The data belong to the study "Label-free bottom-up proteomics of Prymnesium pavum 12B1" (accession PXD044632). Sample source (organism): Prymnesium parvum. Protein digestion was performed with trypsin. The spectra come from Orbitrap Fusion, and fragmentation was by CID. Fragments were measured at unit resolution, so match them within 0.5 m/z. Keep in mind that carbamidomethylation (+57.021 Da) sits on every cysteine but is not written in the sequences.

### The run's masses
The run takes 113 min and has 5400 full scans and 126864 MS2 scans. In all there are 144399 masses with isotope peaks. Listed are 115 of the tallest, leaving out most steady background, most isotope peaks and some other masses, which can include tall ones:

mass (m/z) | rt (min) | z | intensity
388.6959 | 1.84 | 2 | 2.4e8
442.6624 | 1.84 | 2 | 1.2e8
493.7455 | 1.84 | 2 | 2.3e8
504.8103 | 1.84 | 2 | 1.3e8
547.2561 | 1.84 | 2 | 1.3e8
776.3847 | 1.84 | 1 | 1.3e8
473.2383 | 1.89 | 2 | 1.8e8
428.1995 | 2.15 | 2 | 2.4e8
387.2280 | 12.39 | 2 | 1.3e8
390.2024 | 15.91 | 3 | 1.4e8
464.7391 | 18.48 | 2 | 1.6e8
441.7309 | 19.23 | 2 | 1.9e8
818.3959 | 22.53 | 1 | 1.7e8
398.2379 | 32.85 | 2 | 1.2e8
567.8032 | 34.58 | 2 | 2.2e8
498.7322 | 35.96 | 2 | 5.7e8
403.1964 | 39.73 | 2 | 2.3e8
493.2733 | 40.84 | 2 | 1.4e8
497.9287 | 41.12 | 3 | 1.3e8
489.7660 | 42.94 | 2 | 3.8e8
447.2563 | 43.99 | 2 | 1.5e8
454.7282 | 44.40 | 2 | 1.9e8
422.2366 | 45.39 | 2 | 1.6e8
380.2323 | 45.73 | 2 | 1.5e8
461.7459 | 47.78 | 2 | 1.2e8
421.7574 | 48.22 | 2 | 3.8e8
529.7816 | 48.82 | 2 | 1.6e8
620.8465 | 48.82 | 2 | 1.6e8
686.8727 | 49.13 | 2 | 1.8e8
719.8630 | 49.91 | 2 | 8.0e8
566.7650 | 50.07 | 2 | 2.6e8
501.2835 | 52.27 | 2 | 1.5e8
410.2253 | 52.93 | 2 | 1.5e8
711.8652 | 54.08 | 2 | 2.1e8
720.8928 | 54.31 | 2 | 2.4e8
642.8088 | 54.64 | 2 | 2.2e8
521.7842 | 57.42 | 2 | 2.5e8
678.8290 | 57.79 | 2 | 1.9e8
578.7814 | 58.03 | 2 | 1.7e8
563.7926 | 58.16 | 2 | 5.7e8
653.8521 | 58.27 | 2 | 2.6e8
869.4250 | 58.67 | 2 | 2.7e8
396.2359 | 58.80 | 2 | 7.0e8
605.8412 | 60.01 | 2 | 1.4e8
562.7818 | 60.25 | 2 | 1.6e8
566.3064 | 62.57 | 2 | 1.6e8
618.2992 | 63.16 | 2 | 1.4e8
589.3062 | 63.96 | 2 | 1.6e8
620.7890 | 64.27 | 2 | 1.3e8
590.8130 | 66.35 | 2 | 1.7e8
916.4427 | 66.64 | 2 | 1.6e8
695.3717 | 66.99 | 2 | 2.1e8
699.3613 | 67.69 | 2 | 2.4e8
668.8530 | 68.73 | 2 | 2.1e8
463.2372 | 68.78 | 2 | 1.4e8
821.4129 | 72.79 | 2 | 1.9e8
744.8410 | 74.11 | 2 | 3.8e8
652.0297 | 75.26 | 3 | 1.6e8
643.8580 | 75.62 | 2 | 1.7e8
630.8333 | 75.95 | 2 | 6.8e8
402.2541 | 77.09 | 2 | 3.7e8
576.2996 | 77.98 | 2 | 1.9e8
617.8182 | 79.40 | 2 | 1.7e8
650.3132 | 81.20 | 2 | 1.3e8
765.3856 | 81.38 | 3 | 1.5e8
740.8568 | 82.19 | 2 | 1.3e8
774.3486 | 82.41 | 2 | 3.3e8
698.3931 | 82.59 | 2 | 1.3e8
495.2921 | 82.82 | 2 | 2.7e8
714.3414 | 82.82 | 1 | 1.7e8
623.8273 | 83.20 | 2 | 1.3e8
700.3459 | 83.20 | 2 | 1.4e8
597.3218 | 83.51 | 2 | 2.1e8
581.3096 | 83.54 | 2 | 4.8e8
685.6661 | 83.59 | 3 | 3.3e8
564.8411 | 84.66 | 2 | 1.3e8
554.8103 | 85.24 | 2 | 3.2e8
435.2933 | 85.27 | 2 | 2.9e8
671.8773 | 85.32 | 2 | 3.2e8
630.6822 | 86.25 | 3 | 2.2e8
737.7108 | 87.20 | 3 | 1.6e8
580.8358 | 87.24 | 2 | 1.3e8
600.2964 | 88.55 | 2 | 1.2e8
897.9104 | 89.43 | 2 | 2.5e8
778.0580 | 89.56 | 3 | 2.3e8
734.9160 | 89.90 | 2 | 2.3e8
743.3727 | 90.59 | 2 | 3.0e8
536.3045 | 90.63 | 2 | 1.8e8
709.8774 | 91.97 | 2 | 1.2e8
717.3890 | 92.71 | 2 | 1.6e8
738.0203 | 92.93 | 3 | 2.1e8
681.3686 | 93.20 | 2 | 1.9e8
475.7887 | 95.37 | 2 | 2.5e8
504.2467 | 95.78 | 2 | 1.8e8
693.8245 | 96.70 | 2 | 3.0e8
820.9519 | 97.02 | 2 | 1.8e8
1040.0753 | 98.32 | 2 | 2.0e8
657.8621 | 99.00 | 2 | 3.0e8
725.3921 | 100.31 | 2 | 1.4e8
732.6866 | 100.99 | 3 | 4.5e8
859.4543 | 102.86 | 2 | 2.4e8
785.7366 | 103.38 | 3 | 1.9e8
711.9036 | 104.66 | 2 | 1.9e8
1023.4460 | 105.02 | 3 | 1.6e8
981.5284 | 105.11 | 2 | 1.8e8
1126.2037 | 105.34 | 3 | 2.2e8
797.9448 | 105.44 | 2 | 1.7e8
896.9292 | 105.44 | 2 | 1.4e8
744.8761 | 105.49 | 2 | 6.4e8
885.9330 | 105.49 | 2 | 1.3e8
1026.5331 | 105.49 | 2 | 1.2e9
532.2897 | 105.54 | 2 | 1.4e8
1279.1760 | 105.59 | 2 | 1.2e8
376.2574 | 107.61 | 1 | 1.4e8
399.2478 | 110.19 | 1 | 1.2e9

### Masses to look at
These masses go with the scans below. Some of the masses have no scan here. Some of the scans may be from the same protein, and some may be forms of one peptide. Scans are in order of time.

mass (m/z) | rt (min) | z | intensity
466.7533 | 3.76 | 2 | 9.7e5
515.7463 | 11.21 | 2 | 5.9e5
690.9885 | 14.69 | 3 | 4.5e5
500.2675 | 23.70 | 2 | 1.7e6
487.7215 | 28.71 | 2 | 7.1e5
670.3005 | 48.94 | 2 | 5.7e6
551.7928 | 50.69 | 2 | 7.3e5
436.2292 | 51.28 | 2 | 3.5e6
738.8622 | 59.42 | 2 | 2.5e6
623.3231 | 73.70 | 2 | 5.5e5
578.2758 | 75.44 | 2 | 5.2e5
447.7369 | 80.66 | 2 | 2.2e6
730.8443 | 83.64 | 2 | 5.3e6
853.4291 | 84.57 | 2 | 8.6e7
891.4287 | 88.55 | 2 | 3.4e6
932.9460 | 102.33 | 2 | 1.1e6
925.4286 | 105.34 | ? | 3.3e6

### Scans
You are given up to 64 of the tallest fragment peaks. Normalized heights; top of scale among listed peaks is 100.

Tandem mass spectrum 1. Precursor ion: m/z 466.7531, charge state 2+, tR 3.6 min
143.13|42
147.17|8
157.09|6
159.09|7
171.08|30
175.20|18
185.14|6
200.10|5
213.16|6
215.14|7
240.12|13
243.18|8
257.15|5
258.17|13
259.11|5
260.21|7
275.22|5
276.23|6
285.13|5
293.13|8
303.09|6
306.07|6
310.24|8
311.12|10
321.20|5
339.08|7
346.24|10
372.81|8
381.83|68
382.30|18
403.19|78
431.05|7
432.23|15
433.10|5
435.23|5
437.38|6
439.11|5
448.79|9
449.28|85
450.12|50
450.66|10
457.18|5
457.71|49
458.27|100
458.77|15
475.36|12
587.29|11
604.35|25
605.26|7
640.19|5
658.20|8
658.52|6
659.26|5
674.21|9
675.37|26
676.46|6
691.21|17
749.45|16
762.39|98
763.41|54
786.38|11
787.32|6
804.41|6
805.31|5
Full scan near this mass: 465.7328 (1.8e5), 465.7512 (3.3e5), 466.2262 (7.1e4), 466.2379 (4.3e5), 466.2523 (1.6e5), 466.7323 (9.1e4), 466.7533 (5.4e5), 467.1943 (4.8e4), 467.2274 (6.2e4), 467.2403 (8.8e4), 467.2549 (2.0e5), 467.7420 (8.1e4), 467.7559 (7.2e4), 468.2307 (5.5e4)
Matches:
1) GLSAEEAKK: 95%
What each peak is:
m/z 147.17: y(1)
m/z 275.22: y(2)
m/z 346.24: y(3)
m/z 475.36: y(4)
m/z 604.35: y(5)
m/z 675.37: y(6)
m/z 762.39: y(7)
m/z 381.83: y(7)²⁺
m/z 171.08: b(2)
m/z 258.17: b(3)
m/z 587.29: b(6)
m/z 658.20: b(7)
m/z 786.38: b(8)
m/z 257.15: y(2)-H2O
m/z 240.12: b(3)-H2O
m/z 311.12: b(4)-H2O
m/z 143.13: a(2)
m/z 457.71: prec-H2O²⁺
m/z 605.26: y(5) isotope
m/z 676.46: y(6) isotope
m/z 763.41: y(7) isotope
m/z 787.32: b(8) isotope

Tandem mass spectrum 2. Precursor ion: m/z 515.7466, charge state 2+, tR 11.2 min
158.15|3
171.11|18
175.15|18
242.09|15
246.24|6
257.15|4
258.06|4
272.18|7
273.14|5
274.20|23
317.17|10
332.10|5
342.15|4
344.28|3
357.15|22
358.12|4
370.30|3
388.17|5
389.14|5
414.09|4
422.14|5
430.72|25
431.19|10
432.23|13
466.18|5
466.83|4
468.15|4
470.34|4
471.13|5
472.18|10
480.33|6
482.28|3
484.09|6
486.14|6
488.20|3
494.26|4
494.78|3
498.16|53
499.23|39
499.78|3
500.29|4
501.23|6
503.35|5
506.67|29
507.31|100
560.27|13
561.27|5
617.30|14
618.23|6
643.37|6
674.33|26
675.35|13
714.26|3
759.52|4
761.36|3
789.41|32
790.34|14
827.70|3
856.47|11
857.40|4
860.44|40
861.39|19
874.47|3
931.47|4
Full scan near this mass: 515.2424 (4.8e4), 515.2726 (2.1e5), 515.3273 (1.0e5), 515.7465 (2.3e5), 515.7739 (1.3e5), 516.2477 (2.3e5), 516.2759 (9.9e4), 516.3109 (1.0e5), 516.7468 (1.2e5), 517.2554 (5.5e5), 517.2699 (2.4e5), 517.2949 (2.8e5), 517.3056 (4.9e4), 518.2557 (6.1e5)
Matches:
1) VAADGGGADAAR: 99%
What each peak is:
m/z 175.15: y(1)
m/z 246.24: y(2)
m/z 317.17: y(3)
m/z 432.23: y(4)
m/z 503.35: y(5)
m/z 560.27: y(6)
m/z 617.30: y(7)
m/z 674.33: y(8)
m/z 789.41: y(9)
m/z 860.44: y(10)
m/z 430.72: y(10)²⁺
m/z 931.47: y(11)
m/z 466.18: y(11)²⁺
m/z 171.11: b(2)
m/z 242.09: b(3)
m/z 357.15: b(4)
m/z 471.13: b(6)
m/z 714.26: b(9)
m/z 856.47: b(11)
m/z 158.15: y(1)-NH3
m/z 486.14: y(5)-NH3
m/z 506.67: prec-H2O²⁺
m/z 358.12: b(4) isotope
m/z 561.27: y(6) isotope
m/z 618.23: y(7) isotope
m/z 675.35: y(8) isotope
m/z 790.34: y(9) isotope
m/z 857.40: b(11) isotope
m/z 861.39: y(10) isotope

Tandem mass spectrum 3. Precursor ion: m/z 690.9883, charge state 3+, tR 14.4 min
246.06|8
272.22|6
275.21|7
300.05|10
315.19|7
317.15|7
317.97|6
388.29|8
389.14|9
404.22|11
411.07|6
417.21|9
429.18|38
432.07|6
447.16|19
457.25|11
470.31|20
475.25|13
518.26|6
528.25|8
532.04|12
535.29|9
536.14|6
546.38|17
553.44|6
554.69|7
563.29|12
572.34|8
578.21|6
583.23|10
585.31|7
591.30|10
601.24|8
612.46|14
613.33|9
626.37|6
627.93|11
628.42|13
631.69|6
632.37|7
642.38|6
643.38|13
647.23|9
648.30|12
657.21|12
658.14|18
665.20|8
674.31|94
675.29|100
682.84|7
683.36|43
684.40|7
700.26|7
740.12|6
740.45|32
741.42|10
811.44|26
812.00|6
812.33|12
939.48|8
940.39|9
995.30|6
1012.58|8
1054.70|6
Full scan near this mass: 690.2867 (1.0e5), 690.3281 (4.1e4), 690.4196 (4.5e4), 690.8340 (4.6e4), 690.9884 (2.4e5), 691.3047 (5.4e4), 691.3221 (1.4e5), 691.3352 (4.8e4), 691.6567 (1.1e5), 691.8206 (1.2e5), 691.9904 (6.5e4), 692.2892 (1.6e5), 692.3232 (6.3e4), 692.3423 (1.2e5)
Matches: no confident match

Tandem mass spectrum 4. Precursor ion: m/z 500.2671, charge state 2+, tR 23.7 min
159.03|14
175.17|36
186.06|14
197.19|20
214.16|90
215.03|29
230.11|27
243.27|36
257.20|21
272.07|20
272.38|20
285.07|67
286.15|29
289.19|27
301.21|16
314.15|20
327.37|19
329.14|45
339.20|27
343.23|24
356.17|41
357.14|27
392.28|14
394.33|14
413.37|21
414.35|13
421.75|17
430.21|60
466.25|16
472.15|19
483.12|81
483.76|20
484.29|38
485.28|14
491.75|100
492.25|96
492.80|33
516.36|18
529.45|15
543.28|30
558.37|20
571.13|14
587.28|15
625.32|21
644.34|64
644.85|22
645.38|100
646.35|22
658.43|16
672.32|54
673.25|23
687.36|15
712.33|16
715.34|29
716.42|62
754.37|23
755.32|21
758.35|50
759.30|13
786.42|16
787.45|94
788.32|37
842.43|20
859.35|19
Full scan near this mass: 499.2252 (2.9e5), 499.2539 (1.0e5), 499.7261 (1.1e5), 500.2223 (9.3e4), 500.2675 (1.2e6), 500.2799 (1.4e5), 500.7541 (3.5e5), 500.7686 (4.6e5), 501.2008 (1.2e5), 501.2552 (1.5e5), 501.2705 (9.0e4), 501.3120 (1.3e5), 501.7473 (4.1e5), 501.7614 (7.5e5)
Matches:
1) VNAAGANLNR: 99%
What each peak is:
m/z 175.17: y(1)
m/z 289.19: y(2)
m/z 516.36: y(4)
m/z 587.28: y(5)
m/z 644.34: y(6)
m/z 715.34: y(7)
m/z 786.42: y(8)
m/z 214.16: b(2)
m/z 285.07: b(3)
m/z 356.17: b(4)
m/z 197.19: b(2)-NH3
m/z 339.20: b(4)-NH3
m/z 466.25: b(6)-H2O
m/z 186.06: a(2)
m/z 257.20: a(3)
m/z 492.25: prec-NH3²⁺

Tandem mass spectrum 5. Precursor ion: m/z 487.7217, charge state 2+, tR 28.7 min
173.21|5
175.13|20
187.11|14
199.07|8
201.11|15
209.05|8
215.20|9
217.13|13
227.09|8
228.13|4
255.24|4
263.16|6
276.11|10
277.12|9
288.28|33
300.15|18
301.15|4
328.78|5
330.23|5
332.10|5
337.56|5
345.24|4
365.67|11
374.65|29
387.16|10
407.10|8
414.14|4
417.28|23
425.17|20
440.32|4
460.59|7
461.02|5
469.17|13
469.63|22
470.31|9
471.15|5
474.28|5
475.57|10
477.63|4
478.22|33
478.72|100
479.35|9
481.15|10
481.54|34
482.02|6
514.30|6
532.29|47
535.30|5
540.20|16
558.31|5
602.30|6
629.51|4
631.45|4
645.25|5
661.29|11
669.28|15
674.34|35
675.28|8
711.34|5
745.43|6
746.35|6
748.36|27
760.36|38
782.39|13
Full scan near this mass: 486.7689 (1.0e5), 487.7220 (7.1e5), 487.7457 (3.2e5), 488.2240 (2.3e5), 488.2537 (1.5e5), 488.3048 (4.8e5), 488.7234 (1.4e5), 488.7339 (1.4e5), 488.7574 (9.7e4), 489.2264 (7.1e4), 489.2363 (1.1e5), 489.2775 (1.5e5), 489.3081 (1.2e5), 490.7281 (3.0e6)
Matches:
1) EPSEDELR: 95%
What each peak is:
m/z 175.13: y(1)
m/z 288.28: y(2)
m/z 417.28: y(3)
m/z 532.29: y(4)
m/z 661.29: y(5)
m/z 748.36: y(6)
m/z 374.65: y(6)²⁺
m/z 227.09: b(2)
m/z 558.31: b(5)
m/z 514.30: y(4)-H2O
m/z 209.05: b(2)-H2O
m/z 425.17: b(4)-H2O
m/z 540.20: b(5)-H2O
m/z 669.28: b(6)-H2O
m/z 782.39: b(7)-H2O
m/z 199.07: a(2)
m/z 478.72: prec-H2O²⁺

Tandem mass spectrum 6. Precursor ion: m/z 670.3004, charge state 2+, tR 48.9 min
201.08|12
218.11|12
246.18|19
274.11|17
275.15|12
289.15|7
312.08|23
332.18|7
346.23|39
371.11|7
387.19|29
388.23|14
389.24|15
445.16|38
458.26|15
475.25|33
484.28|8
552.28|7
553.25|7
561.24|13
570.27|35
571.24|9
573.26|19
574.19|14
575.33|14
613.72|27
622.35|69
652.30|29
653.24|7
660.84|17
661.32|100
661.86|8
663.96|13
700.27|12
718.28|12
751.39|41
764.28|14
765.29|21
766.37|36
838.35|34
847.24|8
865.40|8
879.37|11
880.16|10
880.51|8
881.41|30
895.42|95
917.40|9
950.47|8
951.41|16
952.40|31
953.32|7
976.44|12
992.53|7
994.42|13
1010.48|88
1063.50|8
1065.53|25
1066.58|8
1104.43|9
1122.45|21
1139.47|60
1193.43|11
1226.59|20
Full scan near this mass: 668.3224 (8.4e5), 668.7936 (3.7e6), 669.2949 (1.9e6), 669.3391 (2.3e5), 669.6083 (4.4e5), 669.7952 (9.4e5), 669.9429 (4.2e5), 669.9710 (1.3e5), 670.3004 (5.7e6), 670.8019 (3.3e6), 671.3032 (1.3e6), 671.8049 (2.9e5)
Matches:
1) LSEDGSEFEGAAK: 99%
What each peak is:
m/z 218.11: y(2)
m/z 289.15: y(3)
m/z 346.23: y(4)
m/z 475.25: y(5)
m/z 622.35: y(6)
m/z 751.39: y(7)
m/z 838.35: y(8)
m/z 895.42: y(9)
m/z 1010.48: y(10)
m/z 1139.47: y(11)
m/z 570.27: y(11)²⁺
m/z 1226.59: y(12)
m/z 613.72: y(12)²⁺
m/z 201.08: b(2)
m/z 445.16: b(4)
m/z 718.28: b(7)
m/z 865.40: b(8)
m/z 994.42: b(9)
m/z 1122.45: b(11)
m/z 1193.43: b(12)
m/z 458.26: y(5)-NH3
m/z 992.53: y(10)-H2O
m/z 312.08: b(3)-H2O
m/z 484.28: b(5)-H2O
m/z 700.27: b(7)-H2O
m/z 847.24: b(8)-H2O
m/z 976.44: b(9)-H2O
m/z 1104.43: b(11)-H2O
m/z 561.24: a(6) or y(11)-H2O²⁺
m/z 661.32: prec-H2O²⁺

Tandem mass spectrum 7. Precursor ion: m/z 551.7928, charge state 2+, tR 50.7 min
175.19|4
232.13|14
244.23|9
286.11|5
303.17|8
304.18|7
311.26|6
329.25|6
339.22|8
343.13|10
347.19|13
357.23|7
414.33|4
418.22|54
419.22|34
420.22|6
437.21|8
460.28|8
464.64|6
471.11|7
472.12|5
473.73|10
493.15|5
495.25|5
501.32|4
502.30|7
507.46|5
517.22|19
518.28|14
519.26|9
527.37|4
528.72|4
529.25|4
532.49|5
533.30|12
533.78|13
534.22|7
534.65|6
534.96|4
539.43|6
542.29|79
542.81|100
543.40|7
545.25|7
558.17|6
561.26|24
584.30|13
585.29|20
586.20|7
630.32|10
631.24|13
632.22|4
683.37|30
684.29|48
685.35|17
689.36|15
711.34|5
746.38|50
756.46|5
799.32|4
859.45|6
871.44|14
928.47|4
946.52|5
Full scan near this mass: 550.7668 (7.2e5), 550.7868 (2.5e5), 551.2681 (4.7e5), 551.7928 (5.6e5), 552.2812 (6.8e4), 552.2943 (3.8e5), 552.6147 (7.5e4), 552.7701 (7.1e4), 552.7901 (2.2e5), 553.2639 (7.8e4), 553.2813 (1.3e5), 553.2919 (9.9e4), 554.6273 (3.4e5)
Matches:
1) VGSLGQTLDGR: 99%
What each peak is:
m/z 175.19: y(1)
m/z 232.13: y(2)
m/z 347.19: y(3)
m/z 460.28: y(4)
m/z 561.26: y(5)
m/z 689.36: y(6)
m/z 746.38: y(7)
m/z 859.45: y(8)
m/z 946.52: y(9)
m/z 473.73: y(9)²⁺
m/z 502.30: y(10)²⁺
m/z 244.23: b(3)
m/z 357.23: b(4)
m/z 414.33: b(5)
m/z 542.29: b(6)
m/z 756.46: b(8)
m/z 871.44: b(9)
m/z 339.22: b(4)-H2O
m/z 542.81: prec-H2O²⁺

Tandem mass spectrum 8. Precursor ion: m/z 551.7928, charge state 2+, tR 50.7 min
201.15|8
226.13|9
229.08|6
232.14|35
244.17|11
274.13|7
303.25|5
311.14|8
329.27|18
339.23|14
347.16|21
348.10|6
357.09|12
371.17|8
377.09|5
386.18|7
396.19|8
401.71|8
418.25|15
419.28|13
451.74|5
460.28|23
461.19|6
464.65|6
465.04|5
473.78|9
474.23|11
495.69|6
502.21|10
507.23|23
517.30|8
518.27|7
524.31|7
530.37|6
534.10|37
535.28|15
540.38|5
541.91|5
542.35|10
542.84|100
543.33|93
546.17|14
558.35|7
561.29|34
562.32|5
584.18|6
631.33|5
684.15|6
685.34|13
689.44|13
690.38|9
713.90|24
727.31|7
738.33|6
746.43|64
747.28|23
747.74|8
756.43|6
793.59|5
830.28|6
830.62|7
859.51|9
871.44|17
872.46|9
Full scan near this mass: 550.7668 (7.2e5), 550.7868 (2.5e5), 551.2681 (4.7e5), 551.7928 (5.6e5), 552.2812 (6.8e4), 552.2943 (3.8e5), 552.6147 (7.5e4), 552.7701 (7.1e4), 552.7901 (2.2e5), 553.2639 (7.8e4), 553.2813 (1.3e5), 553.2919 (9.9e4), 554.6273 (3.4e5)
The same precursor as scan 7 and at about the same time. The peaks in common include that scan's y(3), y(4), y(5), y(6), y(7), y(8), y(9)²⁺ and y(10)²⁺.
Matches:
1) VGSLGQTLDGR: 99%
What each peak is:
m/z 232.14: y(2)
m/z 347.16: y(3)
m/z 460.28: y(4)
m/z 561.29: y(5)
m/z 689.44: y(6)
m/z 746.43: y(7)
m/z 859.51: y(8)
m/z 473.78: y(9)²⁺
m/z 502.21: y(10)²⁺
m/z 244.17: b(3)
m/z 357.09: b(4)
m/z 542.35: b(6)
m/z 756.43: b(8)
m/z 871.44: b(9)
m/z 226.13: b(3)-H2O
m/z 339.23: b(4)-H2O
m/z 396.19: b(5)-H2O
m/z 524.31: b(6)-H2O
m/z 738.33: b(8)-H2O
m/z 329.27: a(4)
m/z 542.84: prec-H2O²⁺
m/z 461.19: y(4) isotope
m/z 562.32: y(5) isotope
m/z 747.28: y(7) isotope
m/z 872.46: b(9) isotope

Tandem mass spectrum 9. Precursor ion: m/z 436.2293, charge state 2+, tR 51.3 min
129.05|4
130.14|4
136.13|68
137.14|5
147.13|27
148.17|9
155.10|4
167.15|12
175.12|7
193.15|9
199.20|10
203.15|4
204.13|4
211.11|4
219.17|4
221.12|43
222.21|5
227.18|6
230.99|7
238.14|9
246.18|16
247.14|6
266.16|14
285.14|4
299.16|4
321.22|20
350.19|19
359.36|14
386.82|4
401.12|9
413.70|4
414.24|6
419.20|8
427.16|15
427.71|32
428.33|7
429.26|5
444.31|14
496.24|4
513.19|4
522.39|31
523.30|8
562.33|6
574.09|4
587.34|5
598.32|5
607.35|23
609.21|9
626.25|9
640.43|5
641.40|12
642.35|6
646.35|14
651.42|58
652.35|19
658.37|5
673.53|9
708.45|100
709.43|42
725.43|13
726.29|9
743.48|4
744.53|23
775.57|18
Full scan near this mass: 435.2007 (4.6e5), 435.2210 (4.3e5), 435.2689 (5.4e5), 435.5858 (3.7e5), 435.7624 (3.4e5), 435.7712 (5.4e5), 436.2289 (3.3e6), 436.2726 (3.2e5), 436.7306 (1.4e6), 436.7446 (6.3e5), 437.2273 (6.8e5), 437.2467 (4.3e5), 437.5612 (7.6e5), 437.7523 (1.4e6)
Matches:
1) YGEYLVK: 99%
What each peak is:
m/z 147.13: y(1)
m/z 246.18: y(2)
m/z 359.36: y(3)
m/z 522.39: y(4)
m/z 651.42: y(5)
m/z 708.45: y(6)
m/z 221.12: b(2)
m/z 350.19: b(3)
m/z 513.19: b(4)
m/z 626.25: b(5)
m/z 725.43: b(6)
m/z 130.14: y(1)-NH3
m/z 203.15: b(2)-H2O
m/z 193.15: a(2)
m/z 598.32: a(5)
m/z 427.71: prec-H2O²⁺
m/z 523.30: y(4) isotope
m/z 652.35: y(5) isotope
m/z 709.43: y(6) isotope

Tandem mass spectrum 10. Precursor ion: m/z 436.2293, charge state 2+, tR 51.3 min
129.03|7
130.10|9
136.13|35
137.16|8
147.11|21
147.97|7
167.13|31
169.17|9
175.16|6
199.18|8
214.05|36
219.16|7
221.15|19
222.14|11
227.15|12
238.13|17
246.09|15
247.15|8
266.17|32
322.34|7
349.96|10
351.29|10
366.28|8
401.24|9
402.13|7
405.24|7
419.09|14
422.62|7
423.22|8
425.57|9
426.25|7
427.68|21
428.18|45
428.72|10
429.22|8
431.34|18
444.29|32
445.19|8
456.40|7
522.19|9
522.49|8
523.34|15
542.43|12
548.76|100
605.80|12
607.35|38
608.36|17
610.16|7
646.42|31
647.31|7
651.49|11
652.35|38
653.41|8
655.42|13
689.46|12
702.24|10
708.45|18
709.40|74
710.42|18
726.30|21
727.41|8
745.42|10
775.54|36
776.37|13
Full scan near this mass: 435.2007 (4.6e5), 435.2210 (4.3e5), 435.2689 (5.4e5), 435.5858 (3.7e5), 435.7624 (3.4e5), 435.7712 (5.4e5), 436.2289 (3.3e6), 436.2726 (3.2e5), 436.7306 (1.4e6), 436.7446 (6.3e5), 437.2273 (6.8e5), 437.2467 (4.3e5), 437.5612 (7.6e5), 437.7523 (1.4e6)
Same precursor as scan 9 and at about the same time. Shared peaks include scan 9's b(2), b(3), y(1), y(2), y(4), y(5) and y(6).
Matches:
1) YGEYLVK: 90%
What each peak is:
m/z 147.11: y(1)
m/z 246.09: y(2)
m/z 522.19: y(4)
m/z 651.49: y(5)
m/z 708.45: y(6)
m/z 221.15: b(2)
m/z 349.96: b(3)
m/z 129.03: y(1)-H2O
m/z 130.10: y(1)-NH3
m/z 322.34: a(3)
m/z 428.18: prec-NH3²⁺

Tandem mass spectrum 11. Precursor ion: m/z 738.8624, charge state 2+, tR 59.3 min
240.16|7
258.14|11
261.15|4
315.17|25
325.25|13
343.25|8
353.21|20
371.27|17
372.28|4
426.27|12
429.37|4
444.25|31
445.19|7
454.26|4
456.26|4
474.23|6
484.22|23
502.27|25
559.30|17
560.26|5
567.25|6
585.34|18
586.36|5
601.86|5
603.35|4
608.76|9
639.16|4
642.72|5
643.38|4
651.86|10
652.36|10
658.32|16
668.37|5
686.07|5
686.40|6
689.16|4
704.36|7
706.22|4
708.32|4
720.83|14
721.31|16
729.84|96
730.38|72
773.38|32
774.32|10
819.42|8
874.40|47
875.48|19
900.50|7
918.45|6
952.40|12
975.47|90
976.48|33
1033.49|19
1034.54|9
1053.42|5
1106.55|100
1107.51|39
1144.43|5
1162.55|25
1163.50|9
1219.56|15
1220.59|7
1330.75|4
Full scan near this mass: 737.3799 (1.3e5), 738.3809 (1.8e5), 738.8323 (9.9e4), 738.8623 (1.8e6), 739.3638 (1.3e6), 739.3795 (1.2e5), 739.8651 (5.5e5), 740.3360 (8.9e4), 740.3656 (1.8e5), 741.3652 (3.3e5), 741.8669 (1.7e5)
Matches:
1) VGTIMTTDVDEPAK: 99%
What each peak is:
m/z 315.17: y(3)
m/z 444.25: y(4)
m/z 559.30: y(5)
m/z 658.32: y(6)
m/z 773.38: y(7)
m/z 874.40: y(8)
m/z 975.47: y(9)
m/z 1106.55: y(10)
m/z 1219.56: y(11)
m/z 258.14: b(3)
m/z 371.27: b(4)
m/z 502.27: b(5)
m/z 603.35: b(6)
m/z 704.36: b(7)
m/z 819.42: b(8)
m/z 918.45: b(9)
m/z 1033.49: b(10)
m/z 1162.55: b(11)
m/z 1330.75: b(13)
m/z 426.27: y(4)-H2O
m/z 651.86: y(12)-H2O²⁺
m/z 240.16: b(3)-H2O
m/z 353.21: b(4)-H2O
m/z 484.22: b(5)-H2O
m/z 585.34: b(6)-H2O
m/z 686.40: b(7)-H2O
m/z 900.50: b(9)-H2O
m/z 1144.43: b(11)-H2O
m/z 343.25: a(4)
m/z 474.23: a(5)
m/z 729.84: prec-H2O²⁺
m/z 372.28: b(4) isotope
m/z 445.19: y(4) isotope
m/z 560.26: y(5) isotope
m/z 586.36: b(6)-H2O isotope
m/z 774.32: y(7) isotope
m/z 875.48: y(8) isotope
m/z 976.48: y(9) isotope
m/z 1034.54: b(10) isotope
m/z 1107.51: y(10) isotope
m/z 1163.50: b(11) isotope
m/z 1220.59: y(11) isotope

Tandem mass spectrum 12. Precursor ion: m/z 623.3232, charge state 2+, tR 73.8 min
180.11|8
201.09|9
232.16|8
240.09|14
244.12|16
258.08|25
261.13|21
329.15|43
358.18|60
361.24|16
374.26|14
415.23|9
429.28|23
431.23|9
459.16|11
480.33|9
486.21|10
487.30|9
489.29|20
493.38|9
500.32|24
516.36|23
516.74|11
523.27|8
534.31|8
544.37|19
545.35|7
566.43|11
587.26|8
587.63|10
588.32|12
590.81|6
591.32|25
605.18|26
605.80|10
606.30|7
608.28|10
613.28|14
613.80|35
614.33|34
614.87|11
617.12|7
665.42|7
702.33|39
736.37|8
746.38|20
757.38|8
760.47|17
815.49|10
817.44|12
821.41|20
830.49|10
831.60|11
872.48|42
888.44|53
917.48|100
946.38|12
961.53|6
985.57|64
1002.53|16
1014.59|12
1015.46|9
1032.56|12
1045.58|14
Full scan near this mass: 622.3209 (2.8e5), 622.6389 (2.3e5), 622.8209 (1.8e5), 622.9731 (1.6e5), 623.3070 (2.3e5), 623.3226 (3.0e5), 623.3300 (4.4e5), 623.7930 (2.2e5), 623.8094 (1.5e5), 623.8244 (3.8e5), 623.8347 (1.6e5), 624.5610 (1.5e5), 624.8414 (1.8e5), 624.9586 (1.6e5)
Matches:
1) AEVDAFLAANPK: 99%
What each peak is:
m/z 244.12: y(2)
m/z 358.18: y(3)
m/z 429.28: y(4)
m/z 500.32: y(5)
m/z 613.28: y(6)
m/z 760.47: y(7)
m/z 831.60: y(8)
m/z 946.38: y(9)
m/z 1045.58: y(10)
m/z 523.27: y(10)²⁺
m/z 201.09: b(2)
m/z 415.23: b(4)
m/z 486.21: b(5)
m/z 746.38: b(7)
m/z 817.44: b(8)
m/z 888.44: b(9)
m/z 1002.53: b(10)
m/z 614.33: prec-H2O²⁺

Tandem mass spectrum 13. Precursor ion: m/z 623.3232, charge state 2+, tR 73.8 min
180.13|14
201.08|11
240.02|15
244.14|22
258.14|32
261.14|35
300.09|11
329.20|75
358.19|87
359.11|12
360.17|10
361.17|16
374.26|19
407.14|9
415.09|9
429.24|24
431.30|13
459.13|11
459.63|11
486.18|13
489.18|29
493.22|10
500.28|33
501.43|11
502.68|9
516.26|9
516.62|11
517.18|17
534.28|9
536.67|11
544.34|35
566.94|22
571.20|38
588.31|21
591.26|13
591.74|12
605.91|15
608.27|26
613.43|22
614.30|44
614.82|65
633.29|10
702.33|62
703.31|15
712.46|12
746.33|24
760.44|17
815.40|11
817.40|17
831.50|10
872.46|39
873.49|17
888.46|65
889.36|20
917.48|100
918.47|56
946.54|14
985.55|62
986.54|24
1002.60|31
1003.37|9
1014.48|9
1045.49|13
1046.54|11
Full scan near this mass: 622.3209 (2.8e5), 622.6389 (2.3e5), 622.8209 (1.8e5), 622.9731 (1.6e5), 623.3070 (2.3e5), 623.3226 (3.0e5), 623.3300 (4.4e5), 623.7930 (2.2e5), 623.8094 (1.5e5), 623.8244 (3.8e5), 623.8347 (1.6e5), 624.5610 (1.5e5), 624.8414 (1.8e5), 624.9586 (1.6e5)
Same precursor as scan 12 and at about the same time. Shared peaks include that scan's y(3), y(4), y(5), y(6), y(7), y(8), y(9) and y(10).
Matches:
1) AEVDAFLAANPK: 99%
What each peak is:
m/z 244.14: y(2)
m/z 358.19: y(3)
m/z 429.24: y(4)
m/z 500.28: y(5)
m/z 613.43: y(6)
m/z 760.44: y(7)
m/z 831.50: y(8)
m/z 946.54: y(9)
m/z 1045.49: y(10)
m/z 201.08: b(2)
m/z 300.09: b(3)
m/z 415.09: b(4)
m/z 486.18: b(5)
m/z 633.29: b(6)
m/z 746.33: b(7)
m/z 817.40: b(8)
m/z 888.46: b(9)
m/z 1002.60: b(10)
m/z 614.30: prec-H2O²⁺
m/z 359.11: y(3) isotope
m/z 501.43: y(5) isotope
m/z 889.36: b(9) isotope
m/z 1046.54: y(10) isotope

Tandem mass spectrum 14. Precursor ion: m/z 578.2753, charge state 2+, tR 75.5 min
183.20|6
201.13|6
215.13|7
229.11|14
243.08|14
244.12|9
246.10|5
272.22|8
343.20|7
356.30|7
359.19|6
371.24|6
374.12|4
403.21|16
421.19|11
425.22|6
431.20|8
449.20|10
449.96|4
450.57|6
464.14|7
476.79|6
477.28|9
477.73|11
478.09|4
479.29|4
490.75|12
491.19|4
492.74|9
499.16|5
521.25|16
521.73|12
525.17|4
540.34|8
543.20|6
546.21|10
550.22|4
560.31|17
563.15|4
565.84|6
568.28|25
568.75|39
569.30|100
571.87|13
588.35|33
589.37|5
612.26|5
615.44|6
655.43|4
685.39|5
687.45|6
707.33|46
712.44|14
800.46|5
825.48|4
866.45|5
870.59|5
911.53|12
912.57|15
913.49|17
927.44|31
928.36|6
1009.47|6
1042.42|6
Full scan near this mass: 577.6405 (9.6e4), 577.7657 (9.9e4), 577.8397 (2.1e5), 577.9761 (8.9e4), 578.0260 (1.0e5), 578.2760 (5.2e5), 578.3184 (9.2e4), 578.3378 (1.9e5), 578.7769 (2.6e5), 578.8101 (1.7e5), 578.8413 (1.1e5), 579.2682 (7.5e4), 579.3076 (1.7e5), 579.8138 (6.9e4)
Matches:
1) LDGYWM[Oxidation]NIK: 99%
What each peak is:
m/z 374.12: y(3)
m/z 521.25: y(4)
m/z 707.33: y(5)
m/z 927.44: y(7)
m/z 1042.42: y(8)
m/z 521.73: y(8)²⁺
m/z 229.11: b(2)
m/z 449.20: b(4)
m/z 1009.47: b(8)
m/z 243.08: y(2)-NH3
m/z 356.30: y(3)-H2O
m/z 431.20: b(4)-H2O
m/z 201.13: a(2)
m/z 421.19: a(4)
m/z 569.30: prec-H2O²⁺
m/z 928.36: y(7) isotope

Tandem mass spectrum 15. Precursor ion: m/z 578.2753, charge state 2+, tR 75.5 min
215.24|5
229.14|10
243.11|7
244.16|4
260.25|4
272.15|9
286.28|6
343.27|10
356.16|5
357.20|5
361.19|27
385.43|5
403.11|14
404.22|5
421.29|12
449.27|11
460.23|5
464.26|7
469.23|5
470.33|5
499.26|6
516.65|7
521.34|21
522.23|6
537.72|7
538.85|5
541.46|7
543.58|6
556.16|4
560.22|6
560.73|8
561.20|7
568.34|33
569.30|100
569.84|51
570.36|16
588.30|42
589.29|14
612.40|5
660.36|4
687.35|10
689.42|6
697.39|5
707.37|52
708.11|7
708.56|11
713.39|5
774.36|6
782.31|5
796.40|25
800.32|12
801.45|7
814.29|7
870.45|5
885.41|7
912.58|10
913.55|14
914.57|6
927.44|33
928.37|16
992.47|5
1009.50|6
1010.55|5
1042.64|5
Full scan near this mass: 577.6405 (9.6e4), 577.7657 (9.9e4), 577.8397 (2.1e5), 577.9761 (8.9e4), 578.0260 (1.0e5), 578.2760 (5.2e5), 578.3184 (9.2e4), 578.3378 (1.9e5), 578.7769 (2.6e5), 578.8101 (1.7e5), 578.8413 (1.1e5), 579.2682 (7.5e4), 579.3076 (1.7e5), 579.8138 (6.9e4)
Same precursor as scan 14 and at about the same time. Shared peaks include that scan's b(2), b(4), b(8), y(4), y(5) and y(7).
Matches:
1) LDGYWM[Oxidation]NIK: 99%
What each peak is:
m/z 260.25: y(2)
m/z 521.34: y(4)
m/z 707.37: y(5)
m/z 870.45: y(6)
m/z 927.44: y(7)
m/z 464.26: y(7)²⁺
m/z 229.14: b(2)
m/z 286.28: b(3)
m/z 449.27: b(4)
m/z 782.31: b(6)
m/z 1009.50: b(8)
m/z 243.11: y(2)-NH3
m/z 356.16: y(3)-H2O
m/z 357.20: y(3)-NH3
m/z 992.47: b(8)-NH3
m/z 569.30: prec-H2O²⁺
m/z 522.23: y(4) isotope
m/z 928.37: y(7) isotope
m/z 1010.55: b(8) isotope

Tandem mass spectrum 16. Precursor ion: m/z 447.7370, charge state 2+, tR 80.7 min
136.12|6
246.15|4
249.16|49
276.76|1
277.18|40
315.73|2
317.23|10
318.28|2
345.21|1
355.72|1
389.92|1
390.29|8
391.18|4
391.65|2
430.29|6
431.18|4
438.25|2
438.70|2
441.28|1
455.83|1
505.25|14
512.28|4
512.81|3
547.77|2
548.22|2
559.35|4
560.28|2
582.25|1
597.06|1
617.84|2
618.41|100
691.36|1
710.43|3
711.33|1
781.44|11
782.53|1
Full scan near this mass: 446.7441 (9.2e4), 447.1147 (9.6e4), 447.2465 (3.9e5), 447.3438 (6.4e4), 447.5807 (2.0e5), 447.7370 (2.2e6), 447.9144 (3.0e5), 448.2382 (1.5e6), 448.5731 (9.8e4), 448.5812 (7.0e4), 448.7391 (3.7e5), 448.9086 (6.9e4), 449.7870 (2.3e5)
Matches:
1) LYIDWGK: 98%
What each peak is:
m/z 505.25: y(4)
m/z 618.41: y(5)
m/z 781.44: y(6)
m/z 277.18: b(2)
m/z 691.36: b(5)
m/z 249.16: a(2)
m/z 438.70: prec-H2O²⁺
m/z 136.12: imm(Y)
m/z 782.53: y(6) isotope

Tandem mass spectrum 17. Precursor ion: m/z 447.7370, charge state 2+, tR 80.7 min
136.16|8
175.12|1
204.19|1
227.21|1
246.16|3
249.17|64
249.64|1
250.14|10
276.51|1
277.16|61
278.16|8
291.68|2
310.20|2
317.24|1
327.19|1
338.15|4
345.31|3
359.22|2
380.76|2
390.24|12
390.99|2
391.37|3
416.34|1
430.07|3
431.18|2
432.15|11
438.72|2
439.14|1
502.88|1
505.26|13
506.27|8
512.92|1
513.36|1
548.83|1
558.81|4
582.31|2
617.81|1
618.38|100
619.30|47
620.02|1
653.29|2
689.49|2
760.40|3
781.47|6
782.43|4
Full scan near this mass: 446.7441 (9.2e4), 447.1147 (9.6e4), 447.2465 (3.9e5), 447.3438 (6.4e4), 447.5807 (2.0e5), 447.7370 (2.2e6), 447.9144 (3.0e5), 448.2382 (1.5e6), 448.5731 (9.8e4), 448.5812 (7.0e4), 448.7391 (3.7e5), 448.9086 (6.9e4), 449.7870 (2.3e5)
Same precursor as scan 16 and at about the same time. Shared peaks include that scan's b(2), y(5) and y(6).
Matches:
1) LYIDWGK: 98%
What each peak is:
m/z 204.19: y(2)
m/z 618.38: y(5)
m/z 781.47: y(6)
m/z 277.16: b(2)
m/z 249.17: a(2)
m/z 390.24: y(3) or b(3)
m/z 505.26: y(4) or b(4)
m/z 136.16: imm(Y)
m/z 619.30: y(5) isotope

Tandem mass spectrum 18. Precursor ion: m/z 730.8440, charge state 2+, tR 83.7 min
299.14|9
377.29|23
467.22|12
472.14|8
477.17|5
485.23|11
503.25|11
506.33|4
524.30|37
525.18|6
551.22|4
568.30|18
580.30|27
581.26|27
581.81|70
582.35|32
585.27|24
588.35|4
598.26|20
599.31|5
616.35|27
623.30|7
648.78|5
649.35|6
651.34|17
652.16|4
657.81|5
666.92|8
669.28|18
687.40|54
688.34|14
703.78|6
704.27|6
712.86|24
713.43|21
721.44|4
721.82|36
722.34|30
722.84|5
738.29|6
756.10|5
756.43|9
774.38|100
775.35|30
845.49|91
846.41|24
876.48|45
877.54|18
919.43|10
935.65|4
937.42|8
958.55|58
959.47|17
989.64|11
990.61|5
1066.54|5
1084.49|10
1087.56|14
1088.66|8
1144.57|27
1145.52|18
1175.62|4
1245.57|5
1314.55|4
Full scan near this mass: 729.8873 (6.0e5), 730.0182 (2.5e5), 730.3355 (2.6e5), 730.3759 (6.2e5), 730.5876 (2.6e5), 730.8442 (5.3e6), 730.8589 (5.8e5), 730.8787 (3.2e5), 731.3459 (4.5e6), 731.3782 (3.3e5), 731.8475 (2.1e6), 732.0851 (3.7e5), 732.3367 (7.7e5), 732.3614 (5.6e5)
Matches:
1) AGSTGELASYFTEK: 99%
What each peak is:
m/z 377.29: y(3)
m/z 524.30: y(4)
m/z 845.49: y(7)
m/z 958.55: y(8)
m/z 1087.56: y(9)
m/z 1144.57: y(10)
m/z 1245.57: y(11)
m/z 623.30: y(11)²⁺
m/z 666.92: y(12)²⁺
m/z 503.25: b(6)
m/z 616.35: b(7)
m/z 937.42: b(10)
m/z 1084.49: b(11)
m/z 1314.55: b(13)
m/z 506.33: y(4)-H2O
m/z 299.14: b(4)-H2O
m/z 485.23: b(6)-H2O
m/z 598.26: b(7)-H2O
m/z 919.43: b(10)-H2O
m/z 1066.54: b(11)-H2O
m/z 588.35: a(7)
m/z 669.28: b(8)-H2O or y(5)-H2O
m/z 687.40: y(5) or b(8)
m/z 756.43: b(9)-H2O or y(6)-H2O
m/z 774.38: y(6) or b(9)
m/z 721.82: prec-H2O²⁺
m/z 525.18: y(4) isotope
m/z 599.31: b(7)-H2O isotope
m/z 846.41: y(7) isotope
m/z 959.47: y(8) isotope
m/z 1088.66: y(9) isotope
m/z 1145.52: y(10) isotope

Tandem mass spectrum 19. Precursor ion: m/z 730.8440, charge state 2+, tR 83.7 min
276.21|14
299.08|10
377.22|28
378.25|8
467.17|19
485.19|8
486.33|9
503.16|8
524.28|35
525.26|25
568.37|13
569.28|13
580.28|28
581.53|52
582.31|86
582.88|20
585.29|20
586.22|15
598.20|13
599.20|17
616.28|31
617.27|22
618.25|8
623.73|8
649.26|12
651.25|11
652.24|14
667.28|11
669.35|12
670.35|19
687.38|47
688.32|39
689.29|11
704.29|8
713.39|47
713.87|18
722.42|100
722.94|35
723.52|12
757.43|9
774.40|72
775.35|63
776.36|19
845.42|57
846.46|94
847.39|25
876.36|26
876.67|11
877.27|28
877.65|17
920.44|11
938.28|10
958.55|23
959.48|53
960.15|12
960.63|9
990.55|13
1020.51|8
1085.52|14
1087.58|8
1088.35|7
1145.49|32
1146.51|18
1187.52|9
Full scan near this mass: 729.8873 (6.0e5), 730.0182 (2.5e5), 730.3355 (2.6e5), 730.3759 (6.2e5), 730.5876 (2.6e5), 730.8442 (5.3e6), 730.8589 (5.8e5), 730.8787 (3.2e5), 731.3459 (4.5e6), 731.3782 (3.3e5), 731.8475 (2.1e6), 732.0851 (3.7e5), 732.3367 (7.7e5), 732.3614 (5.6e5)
Same precursor as scan 18 and at about the same time. The peaks in common include that scan's b(6), b(7), y(3), y(4), y(7), y(8), y(9) and y(11)²⁺.
Matches:
1) AGSTGELASYFTEK: 99%
What each peak is:
m/z 276.21: y(2)
m/z 377.22: y(3)
m/z 524.28: y(4)
m/z 845.42: y(7)
m/z 958.55: y(8)
m/z 1087.58: y(9)
m/z 623.73: y(11)²⁺
m/z 503.16: b(6)
m/z 616.28: b(7)
m/z 670.35: y(5)-NH3
m/z 299.08: b(4)-H2O
m/z 485.19: b(6)-H2O
m/z 669.35: b(8)-H2O or y(5)-H2O
m/z 687.38: y(5) or b(8)
m/z 774.40: y(6) or b(9)
m/z 378.25: y(3) isotope

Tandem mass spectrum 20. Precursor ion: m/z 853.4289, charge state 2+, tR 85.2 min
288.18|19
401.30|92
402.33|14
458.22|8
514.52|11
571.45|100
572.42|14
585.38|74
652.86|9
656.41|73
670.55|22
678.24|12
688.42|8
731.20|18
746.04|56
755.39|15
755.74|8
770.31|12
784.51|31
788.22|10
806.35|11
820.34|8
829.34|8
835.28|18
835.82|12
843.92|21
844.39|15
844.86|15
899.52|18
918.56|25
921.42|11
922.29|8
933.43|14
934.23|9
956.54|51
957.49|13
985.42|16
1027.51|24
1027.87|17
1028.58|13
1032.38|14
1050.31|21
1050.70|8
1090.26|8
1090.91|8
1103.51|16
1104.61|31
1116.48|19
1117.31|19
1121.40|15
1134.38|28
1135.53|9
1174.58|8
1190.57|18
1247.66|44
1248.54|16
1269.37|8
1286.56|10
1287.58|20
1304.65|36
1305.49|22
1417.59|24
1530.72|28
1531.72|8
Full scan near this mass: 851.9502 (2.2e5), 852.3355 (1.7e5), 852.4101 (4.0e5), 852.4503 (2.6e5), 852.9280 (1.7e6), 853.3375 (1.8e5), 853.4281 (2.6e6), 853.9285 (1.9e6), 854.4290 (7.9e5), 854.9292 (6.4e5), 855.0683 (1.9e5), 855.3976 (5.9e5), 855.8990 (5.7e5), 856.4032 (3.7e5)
Matches:
1) EWANTGEYVAPTIVR: 90%
What each peak is:
m/z 585.38: y(5)
m/z 656.41: y(6)
m/z 755.39: y(7)
m/z 918.56: y(8)
m/z 1104.61: y(10)
m/z 788.22: b(7)
m/z 1121.40: b(10)
m/z 770.31: b(7)-H2O
m/z 933.43: b(8)-H2O
m/z 1032.38: b(9)-H2O
m/z 1103.51: b(10)-H2O
m/z 288.18: a(2)
m/z 1190.57: a(11)
m/z 844.39: prec-H2O²⁺

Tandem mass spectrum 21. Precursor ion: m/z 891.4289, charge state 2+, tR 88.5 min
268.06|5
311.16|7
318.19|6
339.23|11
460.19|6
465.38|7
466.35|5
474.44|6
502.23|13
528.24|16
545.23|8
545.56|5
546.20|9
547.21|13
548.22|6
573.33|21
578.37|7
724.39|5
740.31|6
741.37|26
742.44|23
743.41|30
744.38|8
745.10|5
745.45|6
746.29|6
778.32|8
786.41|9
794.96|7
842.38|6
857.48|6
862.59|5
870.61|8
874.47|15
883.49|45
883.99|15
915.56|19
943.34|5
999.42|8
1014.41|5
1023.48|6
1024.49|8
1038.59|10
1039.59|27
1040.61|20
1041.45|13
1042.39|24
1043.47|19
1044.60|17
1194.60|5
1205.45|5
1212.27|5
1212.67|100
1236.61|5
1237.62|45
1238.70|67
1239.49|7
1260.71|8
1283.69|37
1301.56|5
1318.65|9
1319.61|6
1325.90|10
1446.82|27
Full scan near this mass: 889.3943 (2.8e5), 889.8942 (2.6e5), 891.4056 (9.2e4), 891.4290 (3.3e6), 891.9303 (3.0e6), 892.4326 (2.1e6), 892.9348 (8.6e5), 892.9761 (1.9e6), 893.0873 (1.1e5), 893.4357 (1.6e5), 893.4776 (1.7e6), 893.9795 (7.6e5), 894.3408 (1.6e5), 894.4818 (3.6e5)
Matches:
1) VEDDSPTPTVYINFGK: 90%
What each peak is:
m/z 465.38: y(4)
m/z 578.37: y(5)
m/z 741.37: y(6)
m/z 1038.59: y(9)
m/z 1236.61: y(11)
m/z 546.20: b(5)
m/z 724.39: y(6)-NH3
m/z 528.24: b(5)-H2O
m/z 1023.48: b(10)-H2O

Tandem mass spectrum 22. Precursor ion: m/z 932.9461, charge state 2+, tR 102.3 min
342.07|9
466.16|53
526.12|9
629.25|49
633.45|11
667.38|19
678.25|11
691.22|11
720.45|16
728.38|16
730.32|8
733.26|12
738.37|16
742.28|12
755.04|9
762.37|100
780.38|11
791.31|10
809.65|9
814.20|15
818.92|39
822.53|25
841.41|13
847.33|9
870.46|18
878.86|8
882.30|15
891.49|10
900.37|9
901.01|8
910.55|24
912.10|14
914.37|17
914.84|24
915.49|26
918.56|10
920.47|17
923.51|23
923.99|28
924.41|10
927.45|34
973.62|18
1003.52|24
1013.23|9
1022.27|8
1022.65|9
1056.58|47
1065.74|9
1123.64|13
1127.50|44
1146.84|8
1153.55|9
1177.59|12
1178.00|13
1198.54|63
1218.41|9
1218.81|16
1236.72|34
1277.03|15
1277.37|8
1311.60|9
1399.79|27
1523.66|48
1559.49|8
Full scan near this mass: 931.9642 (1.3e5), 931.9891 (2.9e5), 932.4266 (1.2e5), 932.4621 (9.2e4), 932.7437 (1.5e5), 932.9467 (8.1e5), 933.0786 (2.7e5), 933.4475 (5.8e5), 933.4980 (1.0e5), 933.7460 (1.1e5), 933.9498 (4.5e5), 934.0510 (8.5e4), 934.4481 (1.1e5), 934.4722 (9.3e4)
Matches:
1) EVLPDLAAEGQLYCMR: 99%
What each peak is:
m/z 466.16: y(3)
m/z 629.25: y(4)
m/z 742.28: y(5)
m/z 870.46: y(6)
m/z 927.45: y(7)
m/z 1056.58: y(8)
m/z 1127.50: y(9)
m/z 1198.54: y(10)
m/z 1311.60: y(11)
m/z 1523.66: y(13)
m/z 762.37: y(13)²⁺
m/z 818.92: y(14)²⁺
m/z 342.07: b(3)
m/z 667.38: b(6)
m/z 738.37: b(7)
m/z 1123.64: b(11)
m/z 1236.72: b(12)
m/z 1399.79: b(13)
m/z 720.45: b(7)-H2O
m/z 920.47: b(9)-H2O
m/z 923.99: prec-H2O²⁺

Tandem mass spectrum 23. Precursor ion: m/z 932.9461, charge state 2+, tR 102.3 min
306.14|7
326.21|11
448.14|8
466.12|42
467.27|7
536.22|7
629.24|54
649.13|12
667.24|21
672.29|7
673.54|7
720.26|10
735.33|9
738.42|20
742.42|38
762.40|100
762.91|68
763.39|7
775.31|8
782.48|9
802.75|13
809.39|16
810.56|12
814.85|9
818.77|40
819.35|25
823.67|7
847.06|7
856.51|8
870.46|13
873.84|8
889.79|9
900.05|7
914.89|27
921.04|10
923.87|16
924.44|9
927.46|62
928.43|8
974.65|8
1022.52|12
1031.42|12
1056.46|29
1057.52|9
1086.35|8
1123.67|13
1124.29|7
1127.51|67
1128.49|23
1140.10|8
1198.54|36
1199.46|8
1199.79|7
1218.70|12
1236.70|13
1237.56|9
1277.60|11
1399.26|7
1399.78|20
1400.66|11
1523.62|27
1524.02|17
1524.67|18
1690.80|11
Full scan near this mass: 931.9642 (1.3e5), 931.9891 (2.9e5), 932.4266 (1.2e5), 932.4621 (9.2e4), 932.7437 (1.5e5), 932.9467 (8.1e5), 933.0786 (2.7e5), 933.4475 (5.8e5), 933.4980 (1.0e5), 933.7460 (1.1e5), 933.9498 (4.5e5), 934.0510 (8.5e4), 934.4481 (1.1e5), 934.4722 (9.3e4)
The same precursor as scan 22 and at about the same time. Recurring here: scan 22's y(6), y(7), y(8), y(9), y(10), y(13), y(13)²⁺ and y(14)²⁺.
Matches:
1) EVLPDLAAEGQLYCMR: 99%
What each peak is:
m/z 306.14: y(2)
m/z 466.12: y(3)
m/z 629.24: y(4)
m/z 742.42: y(5)
m/z 870.46: y(6)
m/z 927.46: y(7)
m/z 1056.46: y(8)
m/z 1127.51: y(9)
m/z 1198.54: y(10)
m/z 1523.62: y(13)
m/z 762.40: y(13)²⁺
m/z 818.77: y(14)²⁺
m/z 667.24: b(6)
m/z 738.42: b(7)
m/z 809.39: b(8)
m/z 1123.67: b(11)
m/z 1236.70: b(12)
m/z 1399.78: b(13)
m/z 1690.80: b(15)
m/z 448.14: y(3)-H2O
m/z 536.22: b(5)-H2O
m/z 720.26: b(7)-H2O
m/z 1218.70: b(12)-H2O
m/z 923.87: prec-H2O²⁺
m/z 467.27: y(3) isotope
m/z 928.43: y(7) isotope
m/z 1057.52: y(8) isotope
m/z 1128.49: y(9) isotope
m/z 1199.46: y(10) isotope
m/z 1237.56: b(12) isotope
m/z 1400.66: b(13) isotope

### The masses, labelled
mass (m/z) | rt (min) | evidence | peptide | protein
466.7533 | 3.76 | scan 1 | GLSAEEAKK | PSI-F (A0AB34K6P2)
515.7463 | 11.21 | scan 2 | VAADGGGADAAR | Nucleotide-diphospho-sugar transferase domain-containing protein (A0AB34ISM5)
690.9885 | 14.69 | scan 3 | unknown | -
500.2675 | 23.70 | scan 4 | VNAAGANLNR | Peptidase M14 domain-containing protein (A0AB34K6I4)
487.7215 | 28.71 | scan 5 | EPSEDELR | PSI-F (A0AB34K6P2)
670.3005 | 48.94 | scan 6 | LSEDGSEFEGAAK | Galectin (A0AB34K1D5)
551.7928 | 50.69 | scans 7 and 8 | VGSLGQTLDGR | Peptidase M14 domain-containing protein (A0AB34K6I4)
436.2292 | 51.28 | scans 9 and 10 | YGEYLVK | Galectin (A0AB34K1D5)
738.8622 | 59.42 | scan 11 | VGTIMTTDVDEPAK | mannose-1-phosphate guanylyltransferase (A0AB34JHQ4)
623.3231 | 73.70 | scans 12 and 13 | AEVDAFLAANPK | Peptidase M14 domain-containing protein (A0AB34K6I4)
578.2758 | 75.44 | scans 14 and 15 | LDGYWM[Oxidation]NIK | mannose-1-phosphate guanylyltransferase (A0AB34JHQ4)
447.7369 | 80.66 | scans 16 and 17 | LYIDWGK | Galectin (A0AB34K1D5)
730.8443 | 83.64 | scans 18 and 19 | AGSTGELASYFTEK | PSI-F (A0AB34K6P2)
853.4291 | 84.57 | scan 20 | EWANTGEYVAPTIVR | Peptidase M14 domain-containing protein (A0AB34K6I4)
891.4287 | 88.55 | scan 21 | VEDDSPTPTVYINFGK | Galectin (A0AB34K1D5)
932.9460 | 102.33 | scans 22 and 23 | EVLPDLAAEGQLYCMR | mannose-1-phosphate guanylyltransferase (A0AB34JHQ4)
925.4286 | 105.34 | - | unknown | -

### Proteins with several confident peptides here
- Scans 1, 5, 18 and 19: 3 peptides of PSI-F (AB1Y20_010260, A0AB34K6P2). These scans cover residues 95-108, 125-133 and 150-157 of its 178 residues.
- Scans 4, 7, 8, 12, 13 and 20: 4 peptides of Peptidase M14 domain-containing protein (AB1Y20_009936, A0AB34K6I4). These scans cover residues 176-186, 264-288 and 449-460 of its 466 residues.
- Scans 6, 9, 10, 16, 17 and 21: 4 peptides of Galectin (AB1Y20_009356, A0AB34K1D5). These scans cover residues 49-55 and 136-171 of its 196 residues.
- Scans 11, 14, 15, 22 and 23: 3 peptides of mannose-1-phosphate guanylyltransferase (AB1Y20_022361, A0AB34JHQ4). These scans cover residues 128-141 and 196-220 of its 360 residues.